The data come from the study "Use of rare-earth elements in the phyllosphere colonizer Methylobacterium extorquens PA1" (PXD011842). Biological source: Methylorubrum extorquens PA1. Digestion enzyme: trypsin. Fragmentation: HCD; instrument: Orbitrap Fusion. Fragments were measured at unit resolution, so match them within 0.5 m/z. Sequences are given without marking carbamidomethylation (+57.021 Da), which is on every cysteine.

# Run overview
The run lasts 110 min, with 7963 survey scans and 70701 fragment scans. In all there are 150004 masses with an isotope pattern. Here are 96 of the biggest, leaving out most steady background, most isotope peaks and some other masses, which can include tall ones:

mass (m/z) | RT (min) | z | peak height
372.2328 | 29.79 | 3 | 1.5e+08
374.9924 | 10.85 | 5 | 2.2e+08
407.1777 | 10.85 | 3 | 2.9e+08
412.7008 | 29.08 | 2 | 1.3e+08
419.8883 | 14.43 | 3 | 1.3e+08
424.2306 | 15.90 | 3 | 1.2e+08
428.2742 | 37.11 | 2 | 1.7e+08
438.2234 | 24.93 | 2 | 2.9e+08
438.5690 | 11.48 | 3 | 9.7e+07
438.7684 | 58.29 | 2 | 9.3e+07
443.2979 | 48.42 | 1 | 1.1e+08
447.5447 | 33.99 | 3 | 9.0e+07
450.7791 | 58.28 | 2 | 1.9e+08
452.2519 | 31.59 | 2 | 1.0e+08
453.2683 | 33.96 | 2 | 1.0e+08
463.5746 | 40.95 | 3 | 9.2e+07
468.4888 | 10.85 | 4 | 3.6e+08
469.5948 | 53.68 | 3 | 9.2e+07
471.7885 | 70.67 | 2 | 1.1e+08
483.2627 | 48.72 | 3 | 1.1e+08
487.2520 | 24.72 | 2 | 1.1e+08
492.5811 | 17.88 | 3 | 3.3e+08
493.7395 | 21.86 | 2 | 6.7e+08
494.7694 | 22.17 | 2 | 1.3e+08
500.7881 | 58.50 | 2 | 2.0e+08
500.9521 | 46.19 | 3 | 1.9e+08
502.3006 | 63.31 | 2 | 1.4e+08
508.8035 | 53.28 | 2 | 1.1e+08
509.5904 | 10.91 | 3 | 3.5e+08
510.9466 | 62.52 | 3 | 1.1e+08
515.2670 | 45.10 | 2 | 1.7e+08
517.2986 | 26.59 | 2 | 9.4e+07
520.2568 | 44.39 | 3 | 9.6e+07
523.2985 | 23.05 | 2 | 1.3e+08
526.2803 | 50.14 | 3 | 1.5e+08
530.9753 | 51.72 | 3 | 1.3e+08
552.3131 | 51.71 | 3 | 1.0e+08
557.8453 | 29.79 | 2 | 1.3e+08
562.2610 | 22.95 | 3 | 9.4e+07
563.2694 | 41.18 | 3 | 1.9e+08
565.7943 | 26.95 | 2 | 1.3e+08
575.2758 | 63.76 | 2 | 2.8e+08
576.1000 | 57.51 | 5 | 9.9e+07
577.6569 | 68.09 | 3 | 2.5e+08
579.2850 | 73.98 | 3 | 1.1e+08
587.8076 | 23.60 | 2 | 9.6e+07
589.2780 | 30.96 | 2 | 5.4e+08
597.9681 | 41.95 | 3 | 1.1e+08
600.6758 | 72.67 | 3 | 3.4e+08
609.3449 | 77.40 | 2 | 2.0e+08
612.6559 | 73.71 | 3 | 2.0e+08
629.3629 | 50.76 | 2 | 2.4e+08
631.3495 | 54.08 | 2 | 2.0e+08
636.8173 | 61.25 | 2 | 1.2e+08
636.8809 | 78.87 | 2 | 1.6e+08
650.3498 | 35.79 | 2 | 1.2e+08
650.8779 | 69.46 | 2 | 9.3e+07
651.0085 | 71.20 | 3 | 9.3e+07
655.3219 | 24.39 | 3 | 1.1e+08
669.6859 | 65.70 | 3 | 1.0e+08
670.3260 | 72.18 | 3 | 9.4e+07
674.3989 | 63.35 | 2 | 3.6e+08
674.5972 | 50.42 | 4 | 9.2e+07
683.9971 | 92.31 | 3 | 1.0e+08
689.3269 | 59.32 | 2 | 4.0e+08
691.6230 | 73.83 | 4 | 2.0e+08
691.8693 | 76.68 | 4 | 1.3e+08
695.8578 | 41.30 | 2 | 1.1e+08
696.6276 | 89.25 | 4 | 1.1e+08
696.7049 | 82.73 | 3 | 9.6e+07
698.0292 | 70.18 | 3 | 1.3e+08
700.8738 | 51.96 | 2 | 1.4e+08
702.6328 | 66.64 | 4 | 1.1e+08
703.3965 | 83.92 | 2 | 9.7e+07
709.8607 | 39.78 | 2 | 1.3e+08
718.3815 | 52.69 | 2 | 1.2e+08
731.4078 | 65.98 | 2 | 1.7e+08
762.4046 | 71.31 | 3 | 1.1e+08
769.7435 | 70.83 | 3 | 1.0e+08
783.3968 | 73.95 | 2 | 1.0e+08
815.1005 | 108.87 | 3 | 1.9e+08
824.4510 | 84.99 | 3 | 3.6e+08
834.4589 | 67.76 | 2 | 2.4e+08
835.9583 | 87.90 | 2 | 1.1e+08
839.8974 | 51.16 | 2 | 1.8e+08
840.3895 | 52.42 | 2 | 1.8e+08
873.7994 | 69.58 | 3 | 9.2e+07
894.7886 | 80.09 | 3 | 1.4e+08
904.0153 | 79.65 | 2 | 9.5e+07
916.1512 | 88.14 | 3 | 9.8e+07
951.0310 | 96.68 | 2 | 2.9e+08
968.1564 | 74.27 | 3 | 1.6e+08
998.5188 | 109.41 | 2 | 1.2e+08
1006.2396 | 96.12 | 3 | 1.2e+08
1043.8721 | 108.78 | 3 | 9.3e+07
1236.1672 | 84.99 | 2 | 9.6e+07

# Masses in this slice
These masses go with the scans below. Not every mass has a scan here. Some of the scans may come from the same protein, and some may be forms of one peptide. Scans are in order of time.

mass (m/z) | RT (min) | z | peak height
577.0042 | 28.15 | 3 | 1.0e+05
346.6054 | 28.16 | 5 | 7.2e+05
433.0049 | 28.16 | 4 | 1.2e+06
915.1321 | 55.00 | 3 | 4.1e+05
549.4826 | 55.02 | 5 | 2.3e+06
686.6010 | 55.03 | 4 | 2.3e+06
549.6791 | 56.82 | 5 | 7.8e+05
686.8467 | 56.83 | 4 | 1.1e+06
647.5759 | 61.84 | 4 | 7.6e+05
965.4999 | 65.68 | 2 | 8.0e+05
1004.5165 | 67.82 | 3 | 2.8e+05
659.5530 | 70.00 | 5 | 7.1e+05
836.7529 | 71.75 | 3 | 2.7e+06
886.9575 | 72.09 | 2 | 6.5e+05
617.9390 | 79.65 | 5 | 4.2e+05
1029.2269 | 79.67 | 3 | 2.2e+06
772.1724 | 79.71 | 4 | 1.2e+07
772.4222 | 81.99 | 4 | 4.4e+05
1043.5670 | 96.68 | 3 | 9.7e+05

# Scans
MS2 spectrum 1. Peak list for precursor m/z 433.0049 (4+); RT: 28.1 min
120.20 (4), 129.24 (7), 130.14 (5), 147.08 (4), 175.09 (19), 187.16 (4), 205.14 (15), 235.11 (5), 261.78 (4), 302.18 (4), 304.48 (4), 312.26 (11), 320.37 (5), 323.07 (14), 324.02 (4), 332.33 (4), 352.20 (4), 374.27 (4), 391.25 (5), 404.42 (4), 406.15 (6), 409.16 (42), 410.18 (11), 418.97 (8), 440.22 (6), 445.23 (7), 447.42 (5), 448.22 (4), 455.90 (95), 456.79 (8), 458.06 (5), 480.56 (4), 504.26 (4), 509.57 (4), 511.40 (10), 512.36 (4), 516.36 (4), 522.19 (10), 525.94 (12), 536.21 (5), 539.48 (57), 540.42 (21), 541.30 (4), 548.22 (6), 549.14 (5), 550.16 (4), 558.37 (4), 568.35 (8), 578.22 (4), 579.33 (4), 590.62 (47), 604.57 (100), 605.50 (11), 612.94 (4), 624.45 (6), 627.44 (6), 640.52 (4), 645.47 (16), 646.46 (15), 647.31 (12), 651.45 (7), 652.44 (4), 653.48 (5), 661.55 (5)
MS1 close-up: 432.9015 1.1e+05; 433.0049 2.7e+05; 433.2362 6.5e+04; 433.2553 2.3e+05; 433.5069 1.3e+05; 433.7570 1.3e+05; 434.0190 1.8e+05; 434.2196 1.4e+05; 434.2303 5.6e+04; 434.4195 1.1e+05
Candidates, best first:
1) IRVTAVRNPAELPHR: almost certain
Protein: Glyceraldehyde-3-phosphate dehydrogenase (gapA, A0A1P8QU99, Methylorubrum extorquens)
Annotated peaks:
m/z 175.09: y1+
m/z 205.14: y3++
m/z 312.26: y2+
m/z 409.16: y3+
m/z 455.90: b8++
m/z 522.19: y4+
m/z 539.48: y14+++
m/z 604.57: b11++
m/z 640.52: b6+
m/z 651.45: y5+

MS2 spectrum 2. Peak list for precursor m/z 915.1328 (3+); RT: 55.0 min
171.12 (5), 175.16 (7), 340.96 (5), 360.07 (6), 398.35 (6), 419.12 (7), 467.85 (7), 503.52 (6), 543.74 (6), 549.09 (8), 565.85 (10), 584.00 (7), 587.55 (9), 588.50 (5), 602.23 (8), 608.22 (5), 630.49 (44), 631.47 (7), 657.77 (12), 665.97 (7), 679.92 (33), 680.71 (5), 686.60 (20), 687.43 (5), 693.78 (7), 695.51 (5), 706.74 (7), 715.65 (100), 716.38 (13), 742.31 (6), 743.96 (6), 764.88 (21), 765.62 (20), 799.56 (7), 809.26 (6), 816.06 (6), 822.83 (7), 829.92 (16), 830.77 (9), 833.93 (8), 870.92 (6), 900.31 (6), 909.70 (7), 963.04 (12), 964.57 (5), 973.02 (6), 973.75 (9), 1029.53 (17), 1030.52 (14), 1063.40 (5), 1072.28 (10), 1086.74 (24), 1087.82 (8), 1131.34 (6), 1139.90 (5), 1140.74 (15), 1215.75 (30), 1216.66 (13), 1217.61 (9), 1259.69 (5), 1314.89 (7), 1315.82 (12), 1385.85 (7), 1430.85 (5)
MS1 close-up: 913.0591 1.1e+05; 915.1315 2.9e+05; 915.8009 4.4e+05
Candidates, best first:
1) YDSVHGRFPAEVAVEGDDIVINGKR: almost certain
Protein: Glyceraldehyde-3-phosphate dehydrogenase (gapA, A0A1P8QU99, Methylorubrum extorquens)
Annotated peaks:
m/z 175.16: y1+
m/z 565.85: b10++
m/z 587.55: y5+
m/z 602.23: b5+
m/z 630.49: b11++
m/z 657.77: y12++
m/z 679.92: b12++
m/z 686.60: y6+
m/z 687.43: y6+ isotope
m/z 693.78: y13++
m/z 715.65: b13++
m/z 764.88: b14++
m/z 799.56: y7+
m/z 973.02: b18++
m/z 1029.53: b19++
m/z 1086.74: y10+
m/z 1087.82: y10+ isotope
m/z 1131.34: y21-H2O++
m/z 1215.75: y11+
m/z 1216.66: y11+ isotope
m/z 1259.69: b11+
m/z 1314.89: y12+
m/z 1385.85: y13+

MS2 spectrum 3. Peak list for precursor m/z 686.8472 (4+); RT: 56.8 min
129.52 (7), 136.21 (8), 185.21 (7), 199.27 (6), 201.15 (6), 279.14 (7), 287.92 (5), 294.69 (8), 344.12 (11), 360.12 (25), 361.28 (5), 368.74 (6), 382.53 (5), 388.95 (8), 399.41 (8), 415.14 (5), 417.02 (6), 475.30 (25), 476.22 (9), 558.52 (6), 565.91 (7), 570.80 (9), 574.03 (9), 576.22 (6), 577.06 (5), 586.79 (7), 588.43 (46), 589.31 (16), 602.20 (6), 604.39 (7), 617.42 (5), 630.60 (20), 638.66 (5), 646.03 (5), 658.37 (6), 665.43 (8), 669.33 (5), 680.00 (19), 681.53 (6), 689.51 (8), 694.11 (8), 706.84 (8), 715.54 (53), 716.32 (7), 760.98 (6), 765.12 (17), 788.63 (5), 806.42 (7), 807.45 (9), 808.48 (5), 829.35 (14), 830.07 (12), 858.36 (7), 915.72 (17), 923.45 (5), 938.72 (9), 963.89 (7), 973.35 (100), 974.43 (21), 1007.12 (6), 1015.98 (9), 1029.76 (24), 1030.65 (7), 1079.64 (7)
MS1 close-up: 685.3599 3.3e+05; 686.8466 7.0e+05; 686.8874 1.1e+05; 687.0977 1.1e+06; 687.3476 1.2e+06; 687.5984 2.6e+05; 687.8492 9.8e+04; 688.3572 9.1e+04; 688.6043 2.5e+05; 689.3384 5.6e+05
Compared with scan 2, this peptide measures about 0.98 Da heavier. The peaks in common include scan 2's b10++, b11++, b12++, b13++, b14++, b18++, b19++ and y13++.
Candidates, best first:
1) YDSVHGRFPAEVAVEGDDIVIN[Deamidated]GKR: highly likely
Protein: Glyceraldehyde-3-phosphate dehydrogenase (gapA, A0A1P8QU99, Methylorubrum extorquens)
Annotated peaks:
m/z 136.21: immonium Y
m/z 279.14: b2+
m/z 294.69: y5++
m/z 344.12: y6++
m/z 360.12: y3+
m/z 361.28: y3+ isotope
m/z 475.30: y4+
m/z 476.22: y4+ isotope
m/z 565.91: b10++
m/z 588.43: y5+
m/z 589.31: y5+ isotope
m/z 602.20: b5+
m/z 630.60: b11++
m/z 658.37: y12++
m/z 680.00: b12++
m/z 694.11: y13++
m/z 706.84: b13-NH3++ or b13-H2O++
m/z 715.54: b13++
m/z 765.12: b14++
m/z 829.35: b15++
m/z 915.72: y8+ or b17++
m/z 973.35: b18++
m/z 1029.76: b19++

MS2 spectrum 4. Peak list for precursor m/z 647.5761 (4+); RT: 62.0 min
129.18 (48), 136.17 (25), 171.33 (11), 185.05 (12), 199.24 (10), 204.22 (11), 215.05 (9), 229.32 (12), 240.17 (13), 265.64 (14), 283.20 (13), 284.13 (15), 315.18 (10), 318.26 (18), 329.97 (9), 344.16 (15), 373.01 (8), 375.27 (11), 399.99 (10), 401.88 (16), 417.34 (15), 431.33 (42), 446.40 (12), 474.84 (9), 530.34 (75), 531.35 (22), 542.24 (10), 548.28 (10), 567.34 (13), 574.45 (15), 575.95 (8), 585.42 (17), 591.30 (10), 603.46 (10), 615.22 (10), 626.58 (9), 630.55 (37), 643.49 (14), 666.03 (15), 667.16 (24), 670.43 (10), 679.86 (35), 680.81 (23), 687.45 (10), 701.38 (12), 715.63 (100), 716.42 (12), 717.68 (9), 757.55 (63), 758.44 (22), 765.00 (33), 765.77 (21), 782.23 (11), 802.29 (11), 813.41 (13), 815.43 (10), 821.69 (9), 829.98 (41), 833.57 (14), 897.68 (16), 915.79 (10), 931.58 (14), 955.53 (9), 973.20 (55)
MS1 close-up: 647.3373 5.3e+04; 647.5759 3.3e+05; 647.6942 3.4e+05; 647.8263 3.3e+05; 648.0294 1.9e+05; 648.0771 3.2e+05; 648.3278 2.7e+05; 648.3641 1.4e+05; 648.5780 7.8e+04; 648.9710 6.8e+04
Compared with scan 2, this peptide measures about 156.10 Da lighter. Shared peaks include scan 2's b11++, b12++, b13++ and b18++. Moved by the same mass: scan 2's y5+ to 431.33 (y4+ here), y6+ to 530.34 (y5+ here), y7+ to 643.49 (y6+ here).
Candidates, best first:
1) YDSVHGRFPAEVAVEGDDIVINGK: almost certain
Protein: Glyceraldehyde-3-phosphate dehydrogenase (gapA, A0A1P8QU99, Methylorubrum extorquens)
Annotated peaks:
m/z 129.18: y1-H2O+
m/z 136.17: immonium Y
m/z 204.22: y2+
m/z 318.26: y3+
m/z 431.33: y4+
m/z 530.34: y5+
m/z 531.35: y5+ isotope
m/z 615.22: y12++
m/z 630.55: b11++
m/z 643.49: y6+
m/z 679.86: b12++
m/z 715.63: b13++
m/z 757.55: b21+++
m/z 765.00: y15++ or b14++
m/z 813.41: y16++
m/z 815.43: b7+
m/z 915.79: b17++
m/z 973.20: b18++

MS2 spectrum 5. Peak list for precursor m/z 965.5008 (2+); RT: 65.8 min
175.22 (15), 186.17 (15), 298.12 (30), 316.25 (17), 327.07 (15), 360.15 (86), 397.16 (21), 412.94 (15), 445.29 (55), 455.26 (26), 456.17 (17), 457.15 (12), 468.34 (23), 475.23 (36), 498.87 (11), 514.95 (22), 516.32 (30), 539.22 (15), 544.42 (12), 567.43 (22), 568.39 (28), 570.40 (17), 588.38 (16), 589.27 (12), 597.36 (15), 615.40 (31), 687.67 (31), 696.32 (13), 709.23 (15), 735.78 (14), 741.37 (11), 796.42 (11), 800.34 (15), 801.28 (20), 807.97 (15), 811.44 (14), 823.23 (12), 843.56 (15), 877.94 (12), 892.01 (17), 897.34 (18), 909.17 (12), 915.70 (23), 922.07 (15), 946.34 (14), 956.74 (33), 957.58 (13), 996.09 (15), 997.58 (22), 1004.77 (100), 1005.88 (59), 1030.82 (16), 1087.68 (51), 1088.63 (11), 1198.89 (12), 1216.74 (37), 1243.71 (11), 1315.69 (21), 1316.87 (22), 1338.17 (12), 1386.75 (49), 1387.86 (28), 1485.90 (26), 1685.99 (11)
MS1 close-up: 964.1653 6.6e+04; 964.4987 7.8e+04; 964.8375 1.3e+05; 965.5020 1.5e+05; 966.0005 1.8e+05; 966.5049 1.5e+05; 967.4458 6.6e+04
Relative to scan 3, this peptide measures about 814.37 Da lighter. Shared peaks include scan 3's y3+, y4+ and y5+.
Candidates, best first:
1) FPAEVAVEGDDIVIN[Deamidated]GKR: almost certain
Protein: Glyceraldehyde-3-phosphate dehydrogenase (gapA, A0A1P8QU99, Methylorubrum extorquens)
Annotated peaks:
m/z 175.22: y1+
m/z 298.12: b3-H2O+
m/z 316.25: b3+
m/z 360.15: y3+
m/z 445.29: b4+
m/z 475.23: y4+
m/z 516.32: a5+
m/z 544.42: b5+
m/z 570.40: y5-H2O+
m/z 588.38: y5+
m/z 597.36: b6-H2O+
m/z 615.40: b6+
m/z 687.67: y6+
m/z 696.32: b7-H2O+
m/z 800.34: y7+
m/z 807.97: y15++
m/z 843.56: b8+
m/z 892.01: y17++
m/z 915.70: y8+
m/z 956.74: prec-H2O++
m/z 997.58: b10-H2O+
m/z 1030.82: y9+
m/z 1087.68: y10+
m/z 1088.63: y10+ isotope
m/z 1216.74: y11+
m/z 1243.71: b12+
m/z 1315.69: y12+
m/z 1386.75: y13+
m/z 1387.86: y13+ isotope
m/z 1485.90: y14+
m/z 1685.99: y16+

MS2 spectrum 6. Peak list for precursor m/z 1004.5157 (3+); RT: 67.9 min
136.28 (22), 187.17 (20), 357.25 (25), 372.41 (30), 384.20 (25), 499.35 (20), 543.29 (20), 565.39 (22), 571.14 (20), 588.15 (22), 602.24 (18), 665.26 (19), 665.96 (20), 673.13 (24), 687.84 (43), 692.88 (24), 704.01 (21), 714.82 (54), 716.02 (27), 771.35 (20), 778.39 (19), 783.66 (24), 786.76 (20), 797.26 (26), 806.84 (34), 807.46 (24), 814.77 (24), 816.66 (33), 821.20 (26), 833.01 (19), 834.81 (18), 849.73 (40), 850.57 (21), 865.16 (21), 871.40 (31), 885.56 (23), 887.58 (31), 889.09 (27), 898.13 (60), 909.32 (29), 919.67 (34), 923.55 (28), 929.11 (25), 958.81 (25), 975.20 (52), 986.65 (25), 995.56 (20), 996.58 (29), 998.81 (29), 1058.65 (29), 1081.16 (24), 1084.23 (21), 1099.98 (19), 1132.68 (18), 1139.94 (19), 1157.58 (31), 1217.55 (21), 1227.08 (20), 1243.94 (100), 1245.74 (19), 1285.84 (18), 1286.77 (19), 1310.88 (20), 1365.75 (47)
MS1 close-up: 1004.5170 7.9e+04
Candidates, best first:
1) NPAELPHRELGVDIALECTGIFTSKDK at M+1: about even
Protein: Glyceraldehyde-3-phosphate dehydrogenase (gapA, A0A1P8QU99, Methylorubrum extorquens), if the peptide is right
Annotated peaks:
m/z 384.20: a4+
m/z 714.82: b13++
m/z 771.35: b14++
m/z 797.26: y21+++
m/z 806.84: b15++
m/z 849.73: y15++
m/z 975.20: y18-H2O++
m/z 996.58: y9+
m/z 1058.65: b19++
m/z 1157.58: b10+
m/z 1217.55: b22++
m/z 1243.94: y22++
m/z 1285.84: y11+ or a12+

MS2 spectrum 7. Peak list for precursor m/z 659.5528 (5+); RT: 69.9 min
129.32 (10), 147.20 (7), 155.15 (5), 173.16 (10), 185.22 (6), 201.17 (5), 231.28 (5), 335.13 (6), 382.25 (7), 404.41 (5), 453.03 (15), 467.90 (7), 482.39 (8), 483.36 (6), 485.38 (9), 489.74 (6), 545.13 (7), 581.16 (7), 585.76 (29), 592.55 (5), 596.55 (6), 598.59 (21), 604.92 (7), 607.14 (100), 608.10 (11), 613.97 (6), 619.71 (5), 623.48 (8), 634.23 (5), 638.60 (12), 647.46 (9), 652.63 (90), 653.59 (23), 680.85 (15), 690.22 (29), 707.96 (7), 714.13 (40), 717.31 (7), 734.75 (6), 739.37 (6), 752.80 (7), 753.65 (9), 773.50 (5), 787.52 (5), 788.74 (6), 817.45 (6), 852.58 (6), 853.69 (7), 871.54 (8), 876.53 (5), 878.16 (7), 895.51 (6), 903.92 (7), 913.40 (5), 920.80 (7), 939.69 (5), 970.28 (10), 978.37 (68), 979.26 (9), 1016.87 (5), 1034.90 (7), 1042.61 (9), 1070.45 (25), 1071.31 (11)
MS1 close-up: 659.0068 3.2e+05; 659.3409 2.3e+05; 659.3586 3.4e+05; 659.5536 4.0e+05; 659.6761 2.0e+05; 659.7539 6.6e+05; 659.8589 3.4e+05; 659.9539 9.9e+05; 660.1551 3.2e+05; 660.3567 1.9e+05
Candidates, best first:
1) VTAVRNPAELPHRELGVDIALECTGIFTSK: highly likely
Protein: Glyceraldehyde-3-phosphate dehydrogenase (gapA, A0A1P8QU99, Methylorubrum extorquens)
Annotated peaks:
m/z 129.32: y1-H2O+
m/z 147.20: y1+
m/z 173.16: a2+
m/z 201.17: b2+
m/z 482.39: y4+
m/z 623.48: b6-H2O+
m/z 652.63: y6+
m/z 653.59: y6+ isotope
m/z 690.22: b19+++
m/z 714.13: b20+++
m/z 753.65: y7+
m/z 895.51: y8-H2O+
m/z 978.37: b18++
m/z 1042.61: y9+
m/z 1070.45: b20++

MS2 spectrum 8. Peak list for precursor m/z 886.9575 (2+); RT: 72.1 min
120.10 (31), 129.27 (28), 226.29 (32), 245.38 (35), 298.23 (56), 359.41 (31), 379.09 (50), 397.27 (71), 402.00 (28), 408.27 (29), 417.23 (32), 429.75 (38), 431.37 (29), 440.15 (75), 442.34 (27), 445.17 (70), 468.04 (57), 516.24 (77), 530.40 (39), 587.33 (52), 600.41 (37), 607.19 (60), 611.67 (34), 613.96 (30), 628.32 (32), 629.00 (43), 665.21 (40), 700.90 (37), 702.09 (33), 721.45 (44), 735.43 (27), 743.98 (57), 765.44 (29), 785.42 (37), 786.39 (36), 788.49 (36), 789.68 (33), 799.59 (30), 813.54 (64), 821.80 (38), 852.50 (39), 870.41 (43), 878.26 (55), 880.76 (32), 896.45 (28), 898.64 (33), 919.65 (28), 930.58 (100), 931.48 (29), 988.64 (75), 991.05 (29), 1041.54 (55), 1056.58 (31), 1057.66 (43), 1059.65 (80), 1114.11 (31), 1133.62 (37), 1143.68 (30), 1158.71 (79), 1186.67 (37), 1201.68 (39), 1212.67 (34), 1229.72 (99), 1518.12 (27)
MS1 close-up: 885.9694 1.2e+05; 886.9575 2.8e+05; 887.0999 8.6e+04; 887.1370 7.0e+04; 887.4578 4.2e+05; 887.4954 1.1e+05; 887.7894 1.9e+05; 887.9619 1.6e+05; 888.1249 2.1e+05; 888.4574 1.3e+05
Relative to scan 4, the neutral mass is about 814.37 Da lighter. The peaks in common include that scan's y4+, y5+ and y16++.
Candidates, best first:
1) FPAEVAVEGDDIVINGK: almost certain
Protein: Glyceraldehyde-3-phosphate dehydrogenase (gapA, A0A1P8QU99, Methylorubrum extorquens)
Annotated peaks:
m/z 129.27: y1-H2O+
m/z 298.23: b3-H2O+
m/z 431.37: y4+
m/z 445.17: b4+
m/z 530.40: y5+
m/z 665.21: y13++
m/z 813.54: y16++
m/z 878.26: prec-H2O++
m/z 930.58: y9+
m/z 931.48: y9+ isotope
m/z 1059.65: y10+
m/z 1158.71: y11+
m/z 1229.72: y12+

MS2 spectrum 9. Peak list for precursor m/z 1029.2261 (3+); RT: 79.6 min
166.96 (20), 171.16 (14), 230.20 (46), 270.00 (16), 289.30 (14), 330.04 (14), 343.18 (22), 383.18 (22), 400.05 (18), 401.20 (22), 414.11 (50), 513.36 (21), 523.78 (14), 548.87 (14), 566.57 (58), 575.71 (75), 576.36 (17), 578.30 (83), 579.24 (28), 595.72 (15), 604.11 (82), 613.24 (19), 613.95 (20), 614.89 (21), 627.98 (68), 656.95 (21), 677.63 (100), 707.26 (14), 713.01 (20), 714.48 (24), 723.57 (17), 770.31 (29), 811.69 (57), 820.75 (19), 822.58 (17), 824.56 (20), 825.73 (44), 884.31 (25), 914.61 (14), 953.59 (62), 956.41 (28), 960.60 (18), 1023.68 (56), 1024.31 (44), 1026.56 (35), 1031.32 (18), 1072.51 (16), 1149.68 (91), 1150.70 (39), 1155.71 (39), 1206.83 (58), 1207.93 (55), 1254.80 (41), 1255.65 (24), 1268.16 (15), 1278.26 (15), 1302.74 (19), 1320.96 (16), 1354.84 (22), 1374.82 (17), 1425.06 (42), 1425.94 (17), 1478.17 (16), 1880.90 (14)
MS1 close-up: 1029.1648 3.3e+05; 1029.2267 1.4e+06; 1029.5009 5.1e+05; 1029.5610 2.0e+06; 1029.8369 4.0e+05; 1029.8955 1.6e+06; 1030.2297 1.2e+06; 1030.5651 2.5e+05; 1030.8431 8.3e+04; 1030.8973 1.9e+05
Candidates, best first:
1) AIVEAGRTDIEVVAINDLGPVETNAHLLR: almost certain
Protein: Glyceraldehyde-3-phosphate dehydrogenase (gapA, A0A1P8QU99, Methylorubrum extorquens)
Annotated peaks:
m/z 270.00: y4++
m/z 400.05: b8++
m/z 513.36: a6+
m/z 575.71: y10++
m/z 578.30: b11++ or y16+++
m/z 604.11: y11++
m/z 627.98: b12++
m/z 677.63: b13++
m/z 713.01: b14++
m/z 723.57: y6+
m/z 822.58: y15-H2O++
m/z 824.56: y7+
m/z 884.31: b17++
m/z 953.59: y8+
m/z 1023.68: prec-H2O+++
m/z 1026.56: b10+
m/z 1149.68: y10+
m/z 1150.70: y10+ isotope
m/z 1155.71: b11+
m/z 1206.83: y11+
m/z 1207.93: y11+ isotope
m/z 1254.80: b12+
m/z 1255.65: b12+ isotope
m/z 1302.74: y12-NH3+

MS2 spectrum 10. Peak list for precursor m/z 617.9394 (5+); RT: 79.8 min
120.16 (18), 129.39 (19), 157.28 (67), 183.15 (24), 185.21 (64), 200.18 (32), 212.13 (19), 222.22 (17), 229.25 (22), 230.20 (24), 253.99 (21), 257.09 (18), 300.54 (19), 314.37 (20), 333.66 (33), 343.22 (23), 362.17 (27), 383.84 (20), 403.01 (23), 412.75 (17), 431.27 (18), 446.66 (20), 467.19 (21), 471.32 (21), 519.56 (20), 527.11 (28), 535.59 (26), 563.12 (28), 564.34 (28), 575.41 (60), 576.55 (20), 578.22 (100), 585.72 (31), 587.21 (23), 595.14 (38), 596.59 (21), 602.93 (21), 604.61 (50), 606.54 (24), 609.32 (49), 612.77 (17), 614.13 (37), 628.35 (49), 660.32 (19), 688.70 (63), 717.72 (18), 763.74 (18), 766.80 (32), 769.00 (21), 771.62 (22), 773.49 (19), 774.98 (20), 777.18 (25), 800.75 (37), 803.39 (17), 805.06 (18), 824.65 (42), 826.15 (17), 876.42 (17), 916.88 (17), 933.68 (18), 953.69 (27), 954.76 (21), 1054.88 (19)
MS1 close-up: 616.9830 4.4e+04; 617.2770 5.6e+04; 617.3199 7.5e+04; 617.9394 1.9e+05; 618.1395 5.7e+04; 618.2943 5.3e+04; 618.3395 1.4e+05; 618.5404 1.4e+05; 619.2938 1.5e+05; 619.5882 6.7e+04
The same neutral mass as scan 9, in a different charge state and at about the same time. The peaks in common include scan 9's y7+, y8+ and y10++.
Candidates, best first:
1) AIVEAGRTDIEVVAINDLGPVETNAHLLR: almost certain
Protein: Glyceraldehyde-3-phosphate dehydrogenase (gapA, A0A1P8QU99, Methylorubrum extorquens)
Annotated peaks:
m/z 157.28: a2+
m/z 185.21: b2+
m/z 527.11: y9++
m/z 575.41: y10++
m/z 609.32: y5+
m/z 763.74: y21+++
m/z 774.98: y14++
m/z 824.65: y7+
m/z 916.88: y17++
m/z 953.69: y8+

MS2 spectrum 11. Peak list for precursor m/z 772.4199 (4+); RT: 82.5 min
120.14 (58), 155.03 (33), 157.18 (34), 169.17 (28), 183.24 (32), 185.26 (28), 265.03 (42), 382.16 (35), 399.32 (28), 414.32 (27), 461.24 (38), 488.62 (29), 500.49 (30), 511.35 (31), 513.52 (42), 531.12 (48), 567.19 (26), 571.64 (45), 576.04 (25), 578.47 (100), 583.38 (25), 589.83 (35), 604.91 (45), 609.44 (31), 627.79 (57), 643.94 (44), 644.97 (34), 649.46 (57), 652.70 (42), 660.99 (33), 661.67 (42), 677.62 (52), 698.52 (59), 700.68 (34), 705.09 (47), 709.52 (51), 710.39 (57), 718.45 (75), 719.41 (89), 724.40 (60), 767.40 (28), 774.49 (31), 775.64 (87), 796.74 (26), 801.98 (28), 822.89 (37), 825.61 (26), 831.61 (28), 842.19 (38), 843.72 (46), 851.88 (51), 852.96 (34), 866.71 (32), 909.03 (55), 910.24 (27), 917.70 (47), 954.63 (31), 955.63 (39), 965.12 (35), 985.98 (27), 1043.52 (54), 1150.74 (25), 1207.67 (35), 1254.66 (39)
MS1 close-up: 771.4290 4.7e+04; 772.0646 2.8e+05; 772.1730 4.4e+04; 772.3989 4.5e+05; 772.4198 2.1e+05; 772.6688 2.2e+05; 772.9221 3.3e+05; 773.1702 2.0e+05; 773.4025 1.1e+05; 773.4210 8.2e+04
Relative to scan 9, the neutral mass is about 0.99 Da heavier. The peaks in common include that scan's b12+, b12++, b13++ and y10++.
Candidates, best first:
1) AIVEAGRTDIEVVAINDLGPVETN[Deamidated]AHLLR: almost certain
Protein: Glyceraldehyde-3-phosphate dehydrogenase (gapA, A0A1P8QU99, Methylorubrum extorquens)
Annotated peaks:
m/z 157.18: a2+ or y1-H2O+
m/z 185.26: b2+
m/z 576.04: y10++
m/z 578.47: b11++
m/z 609.44: y5+
m/z 627.79: b12++
m/z 677.62: b13++
m/z 724.40: y6+
m/z 775.64: y14++
m/z 825.61: y7+
m/z 954.63: y8+
m/z 1150.74: y10+
m/z 1207.67: y11+
m/z 1254.66: b12+

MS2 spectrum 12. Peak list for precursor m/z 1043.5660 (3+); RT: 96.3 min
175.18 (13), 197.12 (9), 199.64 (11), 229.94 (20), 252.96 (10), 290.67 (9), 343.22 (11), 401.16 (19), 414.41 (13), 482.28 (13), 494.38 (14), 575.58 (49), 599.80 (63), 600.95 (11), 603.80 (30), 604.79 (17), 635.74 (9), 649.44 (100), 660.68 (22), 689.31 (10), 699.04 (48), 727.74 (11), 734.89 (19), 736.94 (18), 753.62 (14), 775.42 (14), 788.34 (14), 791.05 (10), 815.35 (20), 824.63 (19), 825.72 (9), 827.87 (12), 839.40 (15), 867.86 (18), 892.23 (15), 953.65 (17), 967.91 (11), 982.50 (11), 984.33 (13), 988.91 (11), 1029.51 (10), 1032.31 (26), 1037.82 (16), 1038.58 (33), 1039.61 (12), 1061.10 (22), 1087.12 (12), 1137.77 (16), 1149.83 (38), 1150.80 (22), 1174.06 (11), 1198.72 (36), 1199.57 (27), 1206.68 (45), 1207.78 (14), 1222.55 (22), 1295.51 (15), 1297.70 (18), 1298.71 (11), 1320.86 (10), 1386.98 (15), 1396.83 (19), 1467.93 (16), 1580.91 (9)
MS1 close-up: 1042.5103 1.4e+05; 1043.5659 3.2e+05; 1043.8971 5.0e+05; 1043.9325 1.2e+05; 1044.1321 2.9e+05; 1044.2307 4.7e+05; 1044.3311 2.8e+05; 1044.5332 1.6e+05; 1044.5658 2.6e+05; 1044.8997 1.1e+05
Candidates, best first: unidentified

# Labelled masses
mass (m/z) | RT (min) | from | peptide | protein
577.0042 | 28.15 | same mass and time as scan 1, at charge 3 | IRVTAVRNPAELPHR | gapA
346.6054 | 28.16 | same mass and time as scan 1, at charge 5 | IRVTAVRNPAELPHR | gapA
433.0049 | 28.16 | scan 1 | IRVTAVRNPAELPHR | gapA
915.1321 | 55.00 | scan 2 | YDSVHGRFPAEVAVEGDDIVINGKR | gapA
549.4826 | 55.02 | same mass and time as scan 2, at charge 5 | YDSVHGRFPAEVAVEGDDIVINGKR | gapA
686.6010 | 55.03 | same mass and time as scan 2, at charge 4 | YDSVHGRFPAEVAVEGDDIVINGKR | gapA
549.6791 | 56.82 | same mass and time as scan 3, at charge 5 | YDSVHGRFPAEVAVEGDDIVIN[Deamidated]GKR | gapA
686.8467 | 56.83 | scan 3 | YDSVHGRFPAEVAVEGDDIVIN[Deamidated]GKR | gapA
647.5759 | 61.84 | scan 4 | YDSVHGRFPAEVAVEGDDIVINGK | gapA
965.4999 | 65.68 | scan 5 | FPAEVAVEGDDIVIN[Deamidated]GKR | gapA
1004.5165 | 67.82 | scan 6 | NPAELPHRELGVDIALECTGIFTSKDK at M+1 (only a guess) | gapA, if the peptide is right
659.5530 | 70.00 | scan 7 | VTAVRNPAELPHRELGVDIALECTGIFTSK | gapA
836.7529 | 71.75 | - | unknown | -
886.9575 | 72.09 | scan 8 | FPAEVAVEGDDIVINGK | gapA
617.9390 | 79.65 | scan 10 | AIVEAGRTDIEVVAINDLGPVETNAHLLR | gapA
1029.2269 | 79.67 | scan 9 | AIVEAGRTDIEVVAINDLGPVETNAHLLR | gapA
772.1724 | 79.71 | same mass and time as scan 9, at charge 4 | AIVEAGRTDIEVVAINDLGPVETNAHLLR | gapA
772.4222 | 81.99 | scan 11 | AIVEAGRTDIEVVAINDLGPVETN[Deamidated]AHLLR | gapA
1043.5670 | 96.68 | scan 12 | unknown | -

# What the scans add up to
- Scans 1, 2, 3, 4, 5, 7, 8, 9, 10 and 11: 7 peptides of Glyceraldehyde-3-phosphate dehydrogenase (gapA, A0A1P8QU99, Methylorubrum extorquens). These scans cover residues 20-105 of its 335 residues. Scan 6 may belong here too.